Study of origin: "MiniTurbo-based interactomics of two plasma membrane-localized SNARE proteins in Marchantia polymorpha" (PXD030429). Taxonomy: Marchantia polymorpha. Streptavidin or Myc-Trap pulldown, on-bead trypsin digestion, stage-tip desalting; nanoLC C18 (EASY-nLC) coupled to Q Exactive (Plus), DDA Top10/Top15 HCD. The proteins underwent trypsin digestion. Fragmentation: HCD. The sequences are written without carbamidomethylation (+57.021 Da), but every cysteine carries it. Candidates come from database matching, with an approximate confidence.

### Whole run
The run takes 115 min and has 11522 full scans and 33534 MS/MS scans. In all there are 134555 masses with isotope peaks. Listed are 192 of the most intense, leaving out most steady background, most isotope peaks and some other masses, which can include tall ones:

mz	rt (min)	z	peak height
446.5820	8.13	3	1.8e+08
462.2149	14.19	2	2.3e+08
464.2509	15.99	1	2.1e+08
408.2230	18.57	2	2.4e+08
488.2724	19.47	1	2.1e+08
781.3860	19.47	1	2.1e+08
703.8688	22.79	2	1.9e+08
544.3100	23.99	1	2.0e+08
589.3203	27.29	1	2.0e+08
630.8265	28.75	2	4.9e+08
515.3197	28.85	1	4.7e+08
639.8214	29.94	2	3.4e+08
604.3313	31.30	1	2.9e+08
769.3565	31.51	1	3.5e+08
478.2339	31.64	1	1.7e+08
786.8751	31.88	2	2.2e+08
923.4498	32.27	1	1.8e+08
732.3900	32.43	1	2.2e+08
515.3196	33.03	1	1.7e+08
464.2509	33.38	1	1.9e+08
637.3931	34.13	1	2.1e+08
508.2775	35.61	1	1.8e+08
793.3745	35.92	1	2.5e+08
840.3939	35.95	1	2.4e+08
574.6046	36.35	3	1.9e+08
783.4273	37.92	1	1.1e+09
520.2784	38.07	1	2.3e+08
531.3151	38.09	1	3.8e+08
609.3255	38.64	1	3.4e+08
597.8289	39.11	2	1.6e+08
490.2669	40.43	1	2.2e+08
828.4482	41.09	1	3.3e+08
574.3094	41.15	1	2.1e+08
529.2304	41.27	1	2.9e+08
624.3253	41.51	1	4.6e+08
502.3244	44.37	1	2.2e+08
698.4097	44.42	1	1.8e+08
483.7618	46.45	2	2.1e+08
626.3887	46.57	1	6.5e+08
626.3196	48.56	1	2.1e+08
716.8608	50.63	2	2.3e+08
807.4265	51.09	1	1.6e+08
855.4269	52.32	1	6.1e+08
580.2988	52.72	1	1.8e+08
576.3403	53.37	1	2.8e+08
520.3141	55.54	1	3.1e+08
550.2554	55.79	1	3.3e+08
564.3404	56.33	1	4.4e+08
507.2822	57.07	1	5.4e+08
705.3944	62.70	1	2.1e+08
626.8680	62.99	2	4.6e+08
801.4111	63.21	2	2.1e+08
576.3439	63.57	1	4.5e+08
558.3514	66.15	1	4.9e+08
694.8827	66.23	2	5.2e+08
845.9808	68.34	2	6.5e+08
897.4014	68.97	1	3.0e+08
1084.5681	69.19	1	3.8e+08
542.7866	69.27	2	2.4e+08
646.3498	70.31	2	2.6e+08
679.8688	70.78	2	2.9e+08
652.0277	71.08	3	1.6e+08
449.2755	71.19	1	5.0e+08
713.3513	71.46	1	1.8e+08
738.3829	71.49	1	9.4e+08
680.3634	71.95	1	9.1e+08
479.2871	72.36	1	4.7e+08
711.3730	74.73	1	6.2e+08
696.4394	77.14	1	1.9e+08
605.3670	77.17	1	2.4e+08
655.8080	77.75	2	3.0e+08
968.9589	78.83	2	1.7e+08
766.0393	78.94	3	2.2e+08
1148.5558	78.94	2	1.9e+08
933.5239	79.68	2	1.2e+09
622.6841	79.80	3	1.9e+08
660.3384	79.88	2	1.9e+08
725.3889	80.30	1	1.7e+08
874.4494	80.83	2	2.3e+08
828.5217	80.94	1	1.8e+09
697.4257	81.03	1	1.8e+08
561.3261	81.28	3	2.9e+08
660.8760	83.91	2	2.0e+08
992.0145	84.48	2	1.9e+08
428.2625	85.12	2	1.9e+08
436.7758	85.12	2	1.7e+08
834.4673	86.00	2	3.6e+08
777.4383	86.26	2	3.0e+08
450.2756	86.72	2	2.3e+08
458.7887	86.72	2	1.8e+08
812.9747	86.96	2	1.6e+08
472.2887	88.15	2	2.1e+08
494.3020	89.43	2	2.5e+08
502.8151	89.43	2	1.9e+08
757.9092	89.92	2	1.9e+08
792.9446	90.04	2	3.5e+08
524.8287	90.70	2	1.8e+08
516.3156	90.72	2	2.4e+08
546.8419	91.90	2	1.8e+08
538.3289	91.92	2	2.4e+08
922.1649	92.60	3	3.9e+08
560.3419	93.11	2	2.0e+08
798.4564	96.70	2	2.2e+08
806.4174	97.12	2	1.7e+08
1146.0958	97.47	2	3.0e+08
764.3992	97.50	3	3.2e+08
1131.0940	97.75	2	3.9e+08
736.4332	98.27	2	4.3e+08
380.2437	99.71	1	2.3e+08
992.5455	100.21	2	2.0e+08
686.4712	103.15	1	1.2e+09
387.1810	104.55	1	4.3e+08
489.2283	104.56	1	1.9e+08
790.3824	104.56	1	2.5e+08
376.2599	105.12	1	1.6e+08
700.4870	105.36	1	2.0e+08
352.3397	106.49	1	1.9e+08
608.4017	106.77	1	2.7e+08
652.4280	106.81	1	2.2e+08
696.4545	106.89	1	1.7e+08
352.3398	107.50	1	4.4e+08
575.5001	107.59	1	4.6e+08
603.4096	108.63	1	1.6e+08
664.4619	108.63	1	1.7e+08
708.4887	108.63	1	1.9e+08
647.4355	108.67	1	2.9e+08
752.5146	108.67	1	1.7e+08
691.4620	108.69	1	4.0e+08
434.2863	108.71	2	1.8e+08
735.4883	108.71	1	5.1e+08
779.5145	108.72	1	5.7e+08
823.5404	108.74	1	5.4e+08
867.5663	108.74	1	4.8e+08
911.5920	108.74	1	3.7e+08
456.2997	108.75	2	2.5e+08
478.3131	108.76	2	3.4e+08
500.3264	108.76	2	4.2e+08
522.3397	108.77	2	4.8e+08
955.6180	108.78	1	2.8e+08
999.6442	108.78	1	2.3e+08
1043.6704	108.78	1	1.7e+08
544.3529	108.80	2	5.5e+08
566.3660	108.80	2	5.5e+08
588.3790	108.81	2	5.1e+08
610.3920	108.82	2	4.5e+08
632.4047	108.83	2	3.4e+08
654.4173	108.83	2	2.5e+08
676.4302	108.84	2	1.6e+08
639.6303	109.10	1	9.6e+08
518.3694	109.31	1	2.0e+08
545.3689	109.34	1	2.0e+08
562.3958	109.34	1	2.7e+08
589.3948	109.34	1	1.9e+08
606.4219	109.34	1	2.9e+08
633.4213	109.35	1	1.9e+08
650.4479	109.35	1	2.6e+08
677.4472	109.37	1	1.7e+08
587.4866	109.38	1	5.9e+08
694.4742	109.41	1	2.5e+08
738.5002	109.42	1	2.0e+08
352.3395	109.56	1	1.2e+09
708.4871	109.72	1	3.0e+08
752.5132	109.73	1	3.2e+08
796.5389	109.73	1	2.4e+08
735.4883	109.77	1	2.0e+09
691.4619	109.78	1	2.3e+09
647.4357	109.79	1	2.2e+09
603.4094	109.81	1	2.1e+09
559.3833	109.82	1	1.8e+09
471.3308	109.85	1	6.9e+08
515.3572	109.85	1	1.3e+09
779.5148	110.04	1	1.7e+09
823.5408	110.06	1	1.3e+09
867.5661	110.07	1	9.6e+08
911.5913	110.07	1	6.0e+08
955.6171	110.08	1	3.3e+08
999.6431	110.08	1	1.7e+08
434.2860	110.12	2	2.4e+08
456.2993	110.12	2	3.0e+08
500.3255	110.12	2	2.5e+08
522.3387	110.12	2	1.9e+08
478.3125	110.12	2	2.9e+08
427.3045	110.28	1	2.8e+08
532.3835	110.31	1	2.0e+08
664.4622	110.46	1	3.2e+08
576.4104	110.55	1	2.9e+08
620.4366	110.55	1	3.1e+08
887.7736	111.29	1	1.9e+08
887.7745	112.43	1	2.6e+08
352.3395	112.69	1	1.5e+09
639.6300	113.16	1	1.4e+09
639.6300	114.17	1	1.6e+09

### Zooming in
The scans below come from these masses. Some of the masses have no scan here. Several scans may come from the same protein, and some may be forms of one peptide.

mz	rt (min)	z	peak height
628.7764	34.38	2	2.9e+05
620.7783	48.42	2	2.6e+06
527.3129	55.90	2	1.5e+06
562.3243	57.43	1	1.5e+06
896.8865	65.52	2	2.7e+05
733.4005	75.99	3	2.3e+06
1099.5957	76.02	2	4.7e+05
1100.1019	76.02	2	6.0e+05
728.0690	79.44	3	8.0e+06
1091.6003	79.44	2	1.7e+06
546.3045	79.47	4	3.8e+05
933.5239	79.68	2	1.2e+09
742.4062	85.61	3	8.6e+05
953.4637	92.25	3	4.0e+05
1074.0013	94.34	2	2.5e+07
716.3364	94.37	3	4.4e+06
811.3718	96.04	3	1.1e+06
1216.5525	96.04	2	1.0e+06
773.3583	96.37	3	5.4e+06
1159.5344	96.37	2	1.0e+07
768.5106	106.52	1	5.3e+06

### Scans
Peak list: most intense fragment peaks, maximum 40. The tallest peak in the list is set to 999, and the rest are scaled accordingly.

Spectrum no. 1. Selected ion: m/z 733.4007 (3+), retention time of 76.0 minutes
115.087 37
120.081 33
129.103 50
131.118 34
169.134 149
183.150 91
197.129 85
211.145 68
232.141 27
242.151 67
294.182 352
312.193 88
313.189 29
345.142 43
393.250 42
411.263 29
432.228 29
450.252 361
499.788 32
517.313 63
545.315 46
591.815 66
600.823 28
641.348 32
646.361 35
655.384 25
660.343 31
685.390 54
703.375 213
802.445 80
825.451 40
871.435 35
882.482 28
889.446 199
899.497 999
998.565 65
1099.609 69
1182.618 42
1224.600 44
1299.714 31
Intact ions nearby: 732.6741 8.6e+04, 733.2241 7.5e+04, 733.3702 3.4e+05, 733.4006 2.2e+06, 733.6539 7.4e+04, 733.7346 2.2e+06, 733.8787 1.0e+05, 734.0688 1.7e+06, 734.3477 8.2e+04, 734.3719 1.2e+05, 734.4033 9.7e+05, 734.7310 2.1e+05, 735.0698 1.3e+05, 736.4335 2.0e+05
First choice: GM(+15.99)KVIDTGAPLTVPVGEATLGR, probability 0.99
Protein: ATP synthase subunit beta, chloroplastic (atpB, P06284)
Ions assigned: {"y2+": 232.141, "y5+": 517.313, "y6+": 646.361, "y7+": 703.375, "y8+": 802.445, "y9+": 899.497, "y9++": 450.252, "y10+": 998.565, "y10++": 499.788, "y11+": 1099.609, "y13++": 655.384, "b4+": 432.228, "b5+": 545.315, "b6+": 660.343, "b9+": 889.446, "b12++": 600.823, "b13+": 1299.714, "y9-NH3+": 882.482, "b9-CH4SO+": 825.451, "b9-H2O+": 871.435, "b12-H2O+": 1182.618, "b12-H2O++": 591.815, "b13-H2O++": 641.348, "int VP-CO": 169.134, "int PL-CO": 183.150, "int VP": 197.129, "int PL": 211.145, "int PLT-H2O": 294.182, "int PLT": 312.193, "int DTGA": 345.142, "int PLTV": 411.263}

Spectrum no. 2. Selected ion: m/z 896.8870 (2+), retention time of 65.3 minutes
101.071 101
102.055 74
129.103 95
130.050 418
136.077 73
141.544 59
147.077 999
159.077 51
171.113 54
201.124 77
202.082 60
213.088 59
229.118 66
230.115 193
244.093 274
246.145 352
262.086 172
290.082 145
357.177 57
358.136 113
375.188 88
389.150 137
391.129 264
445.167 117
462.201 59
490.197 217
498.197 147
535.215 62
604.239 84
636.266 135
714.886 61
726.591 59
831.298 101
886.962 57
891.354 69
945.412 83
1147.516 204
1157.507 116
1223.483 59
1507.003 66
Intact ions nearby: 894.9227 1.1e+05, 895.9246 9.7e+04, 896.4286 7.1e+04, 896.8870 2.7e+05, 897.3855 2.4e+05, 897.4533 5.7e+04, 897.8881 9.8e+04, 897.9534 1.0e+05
First choice: DQNSAGEEINVTCEVQ, probability 0.99
Protein: ATP synthase subunit beta, chloroplastic (atpB, P06284)
Ions assigned: {"y1+": 147.077, "y2+": 246.145, "y3+": 375.188, "y4+": 535.215, "y5+": 636.266, "b2+": 244.093, "b3+": 358.136, "b4+": 445.167, "b11+": 1157.507, "y1-NH3+": 130.050, "y2-NH3+": 229.118, "y3-H2O+": 357.177, "b5-H2O+": 498.197, "int SA": 159.077, "int VT": 201.124, "int NS": 202.082, "int TC": 262.086, "int CE": 290.082, "int CEV": 389.150, "int TCE": 391.129, "int VTCE": 490.197, "Q immonium": 101.071, "E immonium": 102.055}

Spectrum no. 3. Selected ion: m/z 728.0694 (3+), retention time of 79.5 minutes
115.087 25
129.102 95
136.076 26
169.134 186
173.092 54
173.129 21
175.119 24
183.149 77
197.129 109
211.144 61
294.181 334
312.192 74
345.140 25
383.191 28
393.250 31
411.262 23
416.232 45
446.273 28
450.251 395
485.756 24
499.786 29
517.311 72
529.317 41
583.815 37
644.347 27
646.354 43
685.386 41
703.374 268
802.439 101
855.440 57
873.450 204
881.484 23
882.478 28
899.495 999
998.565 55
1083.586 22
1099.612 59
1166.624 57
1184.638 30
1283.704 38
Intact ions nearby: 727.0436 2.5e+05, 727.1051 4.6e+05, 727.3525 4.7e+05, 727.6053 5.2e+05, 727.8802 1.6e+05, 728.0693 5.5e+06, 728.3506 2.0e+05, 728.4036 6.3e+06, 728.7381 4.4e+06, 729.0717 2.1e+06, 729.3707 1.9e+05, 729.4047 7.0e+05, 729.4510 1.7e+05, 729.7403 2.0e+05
Relative to scan 1, the neutral mass is about 15.99 Da lighter. The peaks in common include scan 1's y6+, y7+, y8+, y9+, y9++, y10+, y10++ and y11+. Shifted by that mass: that scan's b4+ to 416.232, b5+ to 529.317, b6+ to 644.347, b9+ to 873.450, b13+ to 1283.704.
First choice: GMKVIDTGAPLTVPVGEATLGR, probability 0.99
Protein: ATP synthase subunit beta, chloroplastic (atpB, P06284)
Ions assigned: {"y1+": 175.119, "y4+": 446.273, "y5+": 517.311, "y6+": 646.354, "y7+": 703.374, "y8+": 802.439, "y9+": 899.495, "y9++": 450.251, "y10+": 998.565, "y10++": 499.786, "y11+": 1099.612, "b4+": 416.232, "b5+": 529.317, "b6+": 644.347, "b9+": 873.450, "b10++": 485.756, "b11+": 1083.586, "b12+": 1184.638, "b13+": 1283.704, "y9-H2O+": 881.484, "b9-H2O+": 855.440, "b12-H2O+": 1166.624, "b12-H2O++": 583.815, "int VP-CO": 169.134, "int AT": 173.092, "int PL-CO": 183.149, "int VP": 197.129, "int PL": 211.144, "int PLT-H2O": 294.181, "int PLT": 312.192, "int DTGA": 345.140, "int PVGE": 383.191, "int PLTV": 411.262}

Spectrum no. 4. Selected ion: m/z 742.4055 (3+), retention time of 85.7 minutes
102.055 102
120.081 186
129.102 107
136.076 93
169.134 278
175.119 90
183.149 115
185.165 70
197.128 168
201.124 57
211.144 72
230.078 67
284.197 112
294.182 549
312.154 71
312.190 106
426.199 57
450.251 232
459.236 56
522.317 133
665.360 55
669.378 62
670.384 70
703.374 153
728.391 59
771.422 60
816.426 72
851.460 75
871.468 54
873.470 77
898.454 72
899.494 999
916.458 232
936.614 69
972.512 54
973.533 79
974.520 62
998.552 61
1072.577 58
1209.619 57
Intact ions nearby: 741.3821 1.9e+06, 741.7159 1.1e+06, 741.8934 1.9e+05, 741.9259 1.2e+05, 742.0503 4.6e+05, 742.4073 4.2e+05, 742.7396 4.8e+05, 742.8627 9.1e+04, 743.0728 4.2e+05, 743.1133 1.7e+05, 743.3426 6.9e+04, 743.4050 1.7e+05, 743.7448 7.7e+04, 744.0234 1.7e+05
First choice: (+43.01)-GMKVIDTGAPLTVPVGEATLGR, probability 0.30
Protein: ATP synthase subunit beta, chloroplastic (atpB, P06284), if the peptide is right
Ions assigned: {"y1+": 175.119, "y7+": 703.374, "y9+": 899.494, "y9++": 450.251, "b4+": 459.236, "b9+": 916.458, "b9-H2O+": 898.454, "int PLT-H2O": 294.182, "int PLT": 312.190, "E immonium": 102.055}

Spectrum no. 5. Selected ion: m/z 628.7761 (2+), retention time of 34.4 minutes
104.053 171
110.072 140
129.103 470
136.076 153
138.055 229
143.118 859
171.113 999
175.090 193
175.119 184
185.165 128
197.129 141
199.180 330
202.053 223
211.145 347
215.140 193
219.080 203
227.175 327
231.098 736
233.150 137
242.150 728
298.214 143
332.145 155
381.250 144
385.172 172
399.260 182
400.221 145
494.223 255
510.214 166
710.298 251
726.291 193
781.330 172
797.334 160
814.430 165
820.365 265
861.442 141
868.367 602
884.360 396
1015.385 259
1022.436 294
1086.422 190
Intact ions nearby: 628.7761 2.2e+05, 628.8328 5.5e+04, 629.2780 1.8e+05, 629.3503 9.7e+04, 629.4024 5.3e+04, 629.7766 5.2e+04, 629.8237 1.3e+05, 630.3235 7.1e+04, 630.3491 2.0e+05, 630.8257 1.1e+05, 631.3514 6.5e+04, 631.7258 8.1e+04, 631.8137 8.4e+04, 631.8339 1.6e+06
First choice: AVAMSATDGM(+15.99)MR, probability 0.35; alternatively AVAMSATDGMM(+15.99)R, probability 0.30; alternatively AVAM(+15.99)SATDGMMR, probability 0.30
Protein: ATP synthase subunit beta, chloroplastic (atpB, P06284)
Ions assigned (top candidate): {"y1+": 175.119, "y4+": 510.214, "y6+": 726.291, "y7+": 797.334, "y8+": 884.360, "b2+": 171.113, "b3+": 242.150, "y8-CH4SO+": 820.365, "y10-CH4SO+": 1022.436, "a2+": 143.118, "M immonium": 104.053}

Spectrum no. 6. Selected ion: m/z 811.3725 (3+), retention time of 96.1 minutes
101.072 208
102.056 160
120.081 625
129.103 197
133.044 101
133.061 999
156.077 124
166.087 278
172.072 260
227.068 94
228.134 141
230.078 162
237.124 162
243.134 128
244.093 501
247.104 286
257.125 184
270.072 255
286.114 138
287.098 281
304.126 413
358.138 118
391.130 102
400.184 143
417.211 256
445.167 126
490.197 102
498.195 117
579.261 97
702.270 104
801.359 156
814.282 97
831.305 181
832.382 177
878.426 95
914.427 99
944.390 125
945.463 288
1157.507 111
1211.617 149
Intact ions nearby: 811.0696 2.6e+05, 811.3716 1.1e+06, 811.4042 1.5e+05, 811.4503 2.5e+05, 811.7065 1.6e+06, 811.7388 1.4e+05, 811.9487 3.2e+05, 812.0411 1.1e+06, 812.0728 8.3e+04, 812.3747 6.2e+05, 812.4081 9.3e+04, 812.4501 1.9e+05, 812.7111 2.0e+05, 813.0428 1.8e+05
Relative to scan 2, the neutral mass is about 639.34 Da heavier. The peaks in common include scan 2's b2+, b3+, b4+ and b11+.
First choice: DQNSAGEEINVTCEVQQLLGNN, probability 0.99
Protein: ATP synthase subunit beta, chloroplastic (atpB, P06284)
Ions assigned: {"y1+": 133.061, "y2+": 247.104, "y3+": 304.126, "y4+": 417.211, "b2+": 244.093, "b3+": 358.138, "b4+": 445.167, "b7+": 702.270, "b8+": 831.305, "b9+": 944.390, "b11+": 1157.507, "y2-NH3+": 230.078, "y3-H2O+": 286.114, "y3-NH3+": 287.098, "y4-NH3+": 400.184, "b2-NH3+": 227.068, "b5-H2O+": 498.195, "b8-NH3+": 814.282, "int GN": 172.072, "int IN": 228.134, "int EI": 243.134, "int QQ": 257.125, "int TCE": 391.130, "int VTCE": 490.197, "Q immonium": 101.072, "E immonium": 102.056, "C(cam) immonium": 133.044}

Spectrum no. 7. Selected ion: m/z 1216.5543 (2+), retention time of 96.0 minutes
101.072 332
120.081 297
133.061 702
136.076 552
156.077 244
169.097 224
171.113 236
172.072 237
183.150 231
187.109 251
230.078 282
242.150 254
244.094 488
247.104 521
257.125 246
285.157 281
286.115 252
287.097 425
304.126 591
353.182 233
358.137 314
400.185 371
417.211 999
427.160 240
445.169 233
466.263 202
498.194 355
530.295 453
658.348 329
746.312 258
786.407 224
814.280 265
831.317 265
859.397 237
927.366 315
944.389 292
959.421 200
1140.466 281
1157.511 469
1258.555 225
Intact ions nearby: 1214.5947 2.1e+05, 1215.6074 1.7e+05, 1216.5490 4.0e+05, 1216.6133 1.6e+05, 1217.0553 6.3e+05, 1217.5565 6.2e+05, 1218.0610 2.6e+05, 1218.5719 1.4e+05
The same neutral mass as scan 6, in a different charge state and at about the same time. Shared peaks include that scan's b3+, b4+, b8+, b11+, y1+, y2+, y3+ and y4+.
First choice: DQNSAGEEINVTCEVQQLLGNN, probability 0.99
Protein: ATP synthase subunit beta, chloroplastic (atpB, P06284)
Ions assigned: {"y1+": 133.061, "y2+": 247.104, "y3+": 304.126, "y4+": 417.211, "y5+": 530.295, "y6+": 658.348, "y7+": 786.407, "b2+": 244.094, "b3+": 358.137, "b4+": 445.169, "b8+": 831.317, "b11+": 1157.511, "b12+": 1258.555, "y2-NH3+": 230.078, "y3-H2O+": 286.115, "y3-NH3+": 287.097, "y4-NH3+": 400.185, "b4-H2O+": 427.160, "b5-H2O+": 498.194, "b8-NH3+": 814.280, "b9-NH3+": 927.366, "int LG": 171.113, "int GN": 172.072, "int QL": 242.150, "int QQ": 257.125, "int LGN": 285.157, "Q immonium": 101.072}

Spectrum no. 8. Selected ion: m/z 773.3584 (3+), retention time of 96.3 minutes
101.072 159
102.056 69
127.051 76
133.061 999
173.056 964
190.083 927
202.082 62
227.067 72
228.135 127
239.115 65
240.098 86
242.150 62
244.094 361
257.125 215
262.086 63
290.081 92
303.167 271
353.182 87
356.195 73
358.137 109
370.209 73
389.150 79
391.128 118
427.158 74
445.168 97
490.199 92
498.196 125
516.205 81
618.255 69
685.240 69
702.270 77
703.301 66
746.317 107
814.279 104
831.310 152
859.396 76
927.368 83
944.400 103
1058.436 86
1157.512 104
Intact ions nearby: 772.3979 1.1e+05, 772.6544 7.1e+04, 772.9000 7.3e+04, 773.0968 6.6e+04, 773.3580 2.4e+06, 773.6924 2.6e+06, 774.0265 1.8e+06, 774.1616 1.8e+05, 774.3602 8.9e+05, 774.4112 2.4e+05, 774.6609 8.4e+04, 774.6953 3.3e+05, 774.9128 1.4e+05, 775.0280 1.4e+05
Against scan 7, this peptide measures about 114.04 Da lighter. Recurring here: that scan's b2+, b3+, b4+, b8+, b11+ and y1+. Shifted by that mass: that scan's y3+ to 190.083 (y2+ here), y4+ to 303.167 (y3+ here).
First choice: DQNSAGEEINVTCEVQQLLGN, probability 0.99
Protein: ATP synthase subunit beta, chloroplastic (atpB, P06284)
Ions assigned: {"y1+": 133.061, "y2+": 190.083, "y3+": 303.167, "b2+": 244.094, "b3+": 358.137, "b4+": 445.168, "b5+": 516.205, "b7+": 702.270, "b8+": 831.310, "b9+": 944.400, "b10+": 1058.436, "b11+": 1157.512, "y2-NH3+": 173.056, "b2-NH3+": 227.067, "b4-H2O+": 427.158, "b5-H2O+": 498.196, "b7-NH3+": 685.240, "b9-NH3+": 927.368, "int NS": 202.082, "int IN": 228.135, "int QL": 242.150, "int QQ": 257.125, "int TC": 262.086, "int CE": 290.081, "int VQQ": 356.195, "int QQL": 370.209, "int CEV": 389.150, "int TCE": 391.128, "int VTCE": 490.199, "Q immonium": 101.072, "E immonium": 102.056}

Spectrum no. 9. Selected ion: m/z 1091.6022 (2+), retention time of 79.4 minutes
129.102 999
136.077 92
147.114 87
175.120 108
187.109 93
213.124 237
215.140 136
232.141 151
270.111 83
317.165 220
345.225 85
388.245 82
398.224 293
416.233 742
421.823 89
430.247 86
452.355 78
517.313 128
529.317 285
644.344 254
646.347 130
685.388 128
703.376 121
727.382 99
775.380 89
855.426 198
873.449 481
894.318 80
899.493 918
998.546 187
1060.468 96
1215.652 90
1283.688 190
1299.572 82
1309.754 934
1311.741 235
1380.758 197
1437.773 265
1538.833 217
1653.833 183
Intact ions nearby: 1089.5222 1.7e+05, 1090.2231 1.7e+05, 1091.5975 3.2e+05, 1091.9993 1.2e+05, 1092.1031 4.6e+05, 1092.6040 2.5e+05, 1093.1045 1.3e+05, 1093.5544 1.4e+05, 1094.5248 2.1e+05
Same neutral mass as scan 3, at another charge and at about the same time. Shared peaks include that scan's b6+, b9+, b13+, y1+, y5+, y6+, y7+ and y9+.
First choice: GMKVIDTGAPLTVPVGEATLGR, probability 0.99
Protein: ATP synthase subunit beta, chloroplastic (atpB, P06284)
Ions assigned: {"y1+": 175.120, "y2+": 232.141, "y3+": 345.225, "y5+": 517.313, "y6+": 646.347, "y7+": 703.376, "y9+": 899.493, "y13+": 1309.754, "y16+": 1538.833, "b3+": 317.165, "b4+": 416.233, "b5+": 529.317, "b6+": 644.344, "b9+": 873.449, "b13+": 1283.688, "b14+": 1380.758, "b4-H2O+": 398.224, "b7-H2O+": 727.382, "int LT": 215.140}

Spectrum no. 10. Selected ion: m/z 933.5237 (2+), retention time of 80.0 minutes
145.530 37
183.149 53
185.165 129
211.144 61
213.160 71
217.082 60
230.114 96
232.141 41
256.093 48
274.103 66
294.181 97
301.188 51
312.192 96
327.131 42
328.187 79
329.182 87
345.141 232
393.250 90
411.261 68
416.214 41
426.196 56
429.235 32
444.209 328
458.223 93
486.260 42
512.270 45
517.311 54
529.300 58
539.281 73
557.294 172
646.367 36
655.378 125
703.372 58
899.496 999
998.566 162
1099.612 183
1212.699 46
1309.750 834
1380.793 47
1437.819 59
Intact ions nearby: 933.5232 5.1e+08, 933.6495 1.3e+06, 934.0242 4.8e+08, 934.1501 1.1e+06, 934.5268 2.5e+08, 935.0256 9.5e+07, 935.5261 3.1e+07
Relative to scan 3, this peptide measures about 316.15 Da lighter. The peaks in common include scan 3's y5+, y7+, y9+, y10+ and y11+. Moved by the same mass: scan 3's b5+ to 213.160 (b2+ here), b6+ to 328.187 (b3+ here), b9+ to 557.294 (b6+ here).
First choice: VIDTGAPLTVPVGEATLGR, probability 0.99
Protein: ATP synthase subunit beta, chloroplastic (atpB, P06284)
Ions assigned: {"y2+": 232.141, "y5+": 517.311, "y7+": 703.372, "y9+": 899.496, "y10+": 998.566, "y11+": 1099.612, "y12+": 1212.699, "y13+": 1309.750, "y13++": 655.378, "y14+": 1380.793, "y15+": 1437.819, "b2+": 213.160, "b3+": 328.187, "b4+": 429.235, "b5+": 486.260, "b6+": 557.294, "y13-H2O++": 646.367, "b6-H2O+": 539.281, "a2+": 185.165, "a6+": 529.300, "int PL-CO": 183.149, "int PL": 211.144, "int DT": 217.082, "int TGA": 230.114, "int DTG-H2O": 256.093, "int DTG": 274.103, "int PLT-H2O": 294.181, "int PLT": 312.192, "int DTGA": 345.141, "int PLTV": 411.261}

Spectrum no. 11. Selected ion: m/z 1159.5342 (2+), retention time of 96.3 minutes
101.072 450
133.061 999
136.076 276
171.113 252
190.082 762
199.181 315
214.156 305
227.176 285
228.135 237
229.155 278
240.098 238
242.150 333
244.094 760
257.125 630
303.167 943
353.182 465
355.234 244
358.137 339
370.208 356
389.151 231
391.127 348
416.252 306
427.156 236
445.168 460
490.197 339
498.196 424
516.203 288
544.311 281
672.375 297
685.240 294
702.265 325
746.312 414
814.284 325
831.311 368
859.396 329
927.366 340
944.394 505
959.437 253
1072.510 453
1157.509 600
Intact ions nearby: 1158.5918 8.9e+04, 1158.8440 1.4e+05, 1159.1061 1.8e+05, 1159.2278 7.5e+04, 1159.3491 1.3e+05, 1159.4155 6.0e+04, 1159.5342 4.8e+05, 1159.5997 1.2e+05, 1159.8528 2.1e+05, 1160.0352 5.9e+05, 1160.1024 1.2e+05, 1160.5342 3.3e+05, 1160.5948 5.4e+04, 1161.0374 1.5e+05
The same neutral mass as scan 8, at another charge and at about the same time. Shared peaks include scan 8's b5+, b7+, b8+, b9+, b11+, y1+, y2+ and y3+.
First choice: DQNSAGEEINVTCEVQQLLGN, probability 0.99
Protein: ATP synthase subunit beta, chloroplastic (atpB, P06284)
Ions assigned: {"y1+": 133.061, "y2+": 190.082, "y3+": 303.167, "y4+": 416.252, "y5+": 544.311, "y6+": 672.375, "b2+": 244.094, "b3+": 358.137, "b4+": 445.168, "b5+": 516.203, "b7+": 702.265, "b8+": 831.311, "b9+": 944.394, "b11+": 1157.509, "b4-H2O+": 427.156, "b5-H2O+": 498.196, "b7-NH3+": 685.240, "b8-NH3+": 814.284, "b9-NH3+": 927.366, "int LG": 171.113, "int LL-CO": 199.181, "int QL-CO": 214.156, "int LL": 227.176, "int IN": 228.135, "int QL": 242.150, "int QQ": 257.125, "int QLL": 355.234, "int QQL": 370.208, "int CEV": 389.151, "int TCE": 391.127, "int VTCE": 490.197, "Q immonium": 101.072}

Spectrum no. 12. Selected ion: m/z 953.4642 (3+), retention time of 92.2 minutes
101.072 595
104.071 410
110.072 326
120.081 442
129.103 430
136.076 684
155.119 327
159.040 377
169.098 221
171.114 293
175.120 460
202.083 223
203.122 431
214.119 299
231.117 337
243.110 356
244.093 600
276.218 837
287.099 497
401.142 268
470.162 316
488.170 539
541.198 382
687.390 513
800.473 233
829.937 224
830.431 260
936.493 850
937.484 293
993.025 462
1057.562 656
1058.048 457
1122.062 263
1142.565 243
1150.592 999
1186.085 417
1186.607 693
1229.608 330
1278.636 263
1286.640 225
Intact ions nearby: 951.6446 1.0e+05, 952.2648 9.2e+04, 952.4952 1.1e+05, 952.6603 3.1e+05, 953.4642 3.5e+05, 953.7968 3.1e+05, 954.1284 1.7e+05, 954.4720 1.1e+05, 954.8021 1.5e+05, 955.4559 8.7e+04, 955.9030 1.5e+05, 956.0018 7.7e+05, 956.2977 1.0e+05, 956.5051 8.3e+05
First choice: (+43.01)-DQNSAGEEINVTCEVQQLLGNNKVR, probability 0.90
Protein: ATP synthase subunit beta, chloroplastic (atpB, P06284)
Ions assigned: {"y1+": 175.120, "y6+": 687.390, "y7+": 800.473, "y14++": 829.937, "y16++": 936.493, "y17++": 993.025, "y18++": 1057.562, "y19++": 1122.062, "y20++": 1150.592, "y21++": 1186.085, "y22++": 1229.608, "y23++": 1286.640, "b1+": 159.040, "b2+": 287.099, "b3+": 401.142, "b4+": 488.170, "b4-H2O+": 470.162, "b5-H2O+": 541.198, "int LG": 171.114, "int NS": 202.083, "int NV": 214.119, "int QN": 243.110, "Q immonium": 101.072}

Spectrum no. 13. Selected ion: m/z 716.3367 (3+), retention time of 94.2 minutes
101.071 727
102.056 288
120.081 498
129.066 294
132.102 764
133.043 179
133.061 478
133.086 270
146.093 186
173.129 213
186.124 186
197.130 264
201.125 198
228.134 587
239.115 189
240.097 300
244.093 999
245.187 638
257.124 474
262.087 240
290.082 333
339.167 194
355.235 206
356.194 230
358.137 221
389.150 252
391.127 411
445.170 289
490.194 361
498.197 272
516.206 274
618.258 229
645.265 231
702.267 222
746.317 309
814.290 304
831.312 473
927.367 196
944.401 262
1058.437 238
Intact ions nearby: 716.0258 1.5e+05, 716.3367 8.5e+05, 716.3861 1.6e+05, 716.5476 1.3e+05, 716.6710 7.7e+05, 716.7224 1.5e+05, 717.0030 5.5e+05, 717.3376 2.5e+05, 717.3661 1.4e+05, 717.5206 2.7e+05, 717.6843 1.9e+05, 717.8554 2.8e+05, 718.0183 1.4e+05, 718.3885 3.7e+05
Compared with scan 8, this peptide measures about 171.07 Da lighter. Shared peaks include scan 8's b2+, b3+, b4+, b5+, b7+, b8+, b9+ and b10+. Shifted by that mass: that scan's y3+ to 132.102 (y1+ here).
First choice: DQNSAGEEINVTCEVQQLL, probability 0.99
Protein: ATP synthase subunit beta, chloroplastic (atpB, P06284)
Ions assigned: {"y1+": 132.102, "y2+": 245.187, "b2+": 244.093, "b3+": 358.137, "b4+": 445.170, "b5+": 516.206, "b7+": 702.267, "b8+": 831.312, "b9+": 944.401, "b10+": 1058.437, "y3-H2O+": 355.235, "b5-H2O+": 498.197, "b8-NH3+": 814.290, "b9-NH3+": 927.367, "int VQQ": 356.194, "int CEV": 389.150, "int TCE": 391.127, "int VTCE": 490.194, "Q immonium": 101.071, "E immonium": 102.056, "C(cam) immonium": 133.043}

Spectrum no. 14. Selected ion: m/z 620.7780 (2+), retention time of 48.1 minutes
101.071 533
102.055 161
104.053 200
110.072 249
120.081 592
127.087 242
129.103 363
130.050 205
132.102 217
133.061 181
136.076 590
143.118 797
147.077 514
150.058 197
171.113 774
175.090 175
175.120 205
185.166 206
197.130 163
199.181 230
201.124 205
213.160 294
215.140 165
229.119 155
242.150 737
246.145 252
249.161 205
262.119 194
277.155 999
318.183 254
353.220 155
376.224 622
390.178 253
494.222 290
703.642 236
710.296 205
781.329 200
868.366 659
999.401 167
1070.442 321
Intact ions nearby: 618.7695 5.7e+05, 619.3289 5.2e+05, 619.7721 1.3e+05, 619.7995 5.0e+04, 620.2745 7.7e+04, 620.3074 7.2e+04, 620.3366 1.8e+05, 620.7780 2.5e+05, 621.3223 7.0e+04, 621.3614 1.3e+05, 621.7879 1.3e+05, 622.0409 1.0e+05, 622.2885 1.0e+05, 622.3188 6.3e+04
First choice: AVAMSATDGMMR, probability 0.99
Protein: ATP synthase subunit beta, chloroplastic (atpB, P06284)
Ions assigned: {"y1+": 175.120, "y4+": 494.222, "y6+": 710.296, "y7+": 781.329, "y8+": 868.366, "y9+": 999.401, "y10+": 1070.442, "b2+": 171.113, "b3+": 242.150, "a2+": 143.118, "M immonium": 104.053}

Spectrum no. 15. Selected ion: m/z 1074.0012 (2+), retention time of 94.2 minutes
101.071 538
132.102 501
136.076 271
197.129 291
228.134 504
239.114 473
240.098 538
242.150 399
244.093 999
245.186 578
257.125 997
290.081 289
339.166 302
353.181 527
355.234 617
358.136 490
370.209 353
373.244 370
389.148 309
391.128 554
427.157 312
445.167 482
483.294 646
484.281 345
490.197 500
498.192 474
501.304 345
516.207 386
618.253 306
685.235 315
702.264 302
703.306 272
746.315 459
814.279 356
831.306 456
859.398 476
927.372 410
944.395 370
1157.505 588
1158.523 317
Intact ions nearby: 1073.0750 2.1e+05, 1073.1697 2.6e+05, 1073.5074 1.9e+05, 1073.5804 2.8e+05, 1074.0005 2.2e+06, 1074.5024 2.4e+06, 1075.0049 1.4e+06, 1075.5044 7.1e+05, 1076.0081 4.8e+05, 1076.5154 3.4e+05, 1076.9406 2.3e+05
Same neutral mass as scan 13, in a different charge state and at about the same time. The peaks in common include that scan's b3+, b4+, b5+, b7+, b8+, b9+, y1+ and y2+.
First choice: DQNSAGEEINVTCEVQQLL, probability 0.99
Protein: ATP synthase subunit beta, chloroplastic (atpB, P06284)
Ions assigned: {"y1+": 132.102, "y2+": 245.186, "y3+": 373.244, "y4+": 501.304, "b2+": 244.093, "b3+": 358.136, "b4+": 445.167, "b5+": 516.207, "b7+": 702.264, "b8+": 831.306, "b9+": 944.395, "b11+": 1157.505, "y3-H2O+": 355.234, "y4-H2O+": 483.294, "y4-NH3+": 484.281, "b4-H2O+": 427.157, "b5-H2O+": 498.192, "b7-NH3+": 685.235, "b8-NH3+": 814.279, "b9-NH3+": 927.372, "int IN": 228.134, "int QL": 242.150, "int QQ": 257.125, "int CE": 290.081, "int QQL": 370.209, "int CEV": 389.148, "int TCE": 391.128, "int VTCE": 490.197, "Q immonium": 101.071}

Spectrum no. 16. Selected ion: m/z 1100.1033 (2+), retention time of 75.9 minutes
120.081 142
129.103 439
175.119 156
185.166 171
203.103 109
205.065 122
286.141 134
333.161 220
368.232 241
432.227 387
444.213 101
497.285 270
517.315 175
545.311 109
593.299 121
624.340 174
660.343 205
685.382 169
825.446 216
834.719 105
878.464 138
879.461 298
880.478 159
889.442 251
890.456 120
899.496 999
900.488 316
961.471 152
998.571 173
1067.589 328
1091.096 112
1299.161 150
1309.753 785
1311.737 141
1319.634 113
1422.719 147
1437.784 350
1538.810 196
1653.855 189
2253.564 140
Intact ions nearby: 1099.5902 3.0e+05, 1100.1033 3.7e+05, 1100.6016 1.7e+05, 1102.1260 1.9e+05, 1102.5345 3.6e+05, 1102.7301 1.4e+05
First choice: GM(+15.99)KVIDTGAPLTVPVGEATLGR at M+1, probability 0.99
Protein: ATP synthase subunit beta, chloroplastic (atpB, P06284)
Ions assigned: {"y1+": 175.119, "y5+": 517.315, "y9+": 899.496, "y10+": 998.571, "y13+": 1309.753, "y15+": 1437.784, "y17+": 1653.855, "b2+": 205.065, "b3+": 333.161, "b4+": 432.227, "b5+": 545.311, "b6+": 660.343, "b9+": 889.442, "b4-CH4SO+": 368.232, "b9-CH4SO+": 825.446, "parent-NH3++": 1091.096, "int VGE": 286.141}

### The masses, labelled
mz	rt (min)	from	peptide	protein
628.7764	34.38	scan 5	AVAMSATDGM(+15.99)MR (site uncertain)	atpB
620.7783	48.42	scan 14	AVAMSATDGMMR	atpB
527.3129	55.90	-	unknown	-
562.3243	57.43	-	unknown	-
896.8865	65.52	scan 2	DQNSAGEEINVTCEVQ	atpB
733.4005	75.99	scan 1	GM(+15.99)KVIDTGAPLTVPVGEATLGR	atpB
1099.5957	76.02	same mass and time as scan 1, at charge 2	GM(+15.99)KVIDTGAPLTVPVGEATLGR	atpB
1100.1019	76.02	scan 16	GM(+15.99)KVIDTGAPLTVPVGEATLGR at M+1	atpB
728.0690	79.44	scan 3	GMKVIDTGAPLTVPVGEATLGR	atpB
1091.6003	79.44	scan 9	GMKVIDTGAPLTVPVGEATLGR	atpB
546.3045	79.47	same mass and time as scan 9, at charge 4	GMKVIDTGAPLTVPVGEATLGR	atpB
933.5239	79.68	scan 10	VIDTGAPLTVPVGEATLGR	atpB
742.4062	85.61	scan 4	(+43.01)-GMKVIDTGAPLTVPVGEATLGR (only a guess)	atpB, if the peptide is right
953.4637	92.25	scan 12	(+43.01)-DQNSAGEEINVTCEVQQLLGNNKVR	atpB
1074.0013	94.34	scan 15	DQNSAGEEINVTCEVQQLL	atpB
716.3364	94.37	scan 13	DQNSAGEEINVTCEVQQLL	atpB
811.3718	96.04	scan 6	DQNSAGEEINVTCEVQQLLGNN	atpB
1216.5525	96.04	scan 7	DQNSAGEEINVTCEVQQLLGNN	atpB
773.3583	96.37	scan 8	DQNSAGEEINVTCEVQQLLGN	atpB
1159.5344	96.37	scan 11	DQNSAGEEINVTCEVQQLLGN	atpB
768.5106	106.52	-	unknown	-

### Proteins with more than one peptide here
- Scans 1, 2, 3, 5, 6, 7, 8, 9, 10, 11, 12, 13, 14, 15 and 16: 8 peptides of ATP synthase subunit beta, chloroplastic (atpB, P06284). These scans cover residues 49-107 of its 492 residues. Scan 4 may belong here too.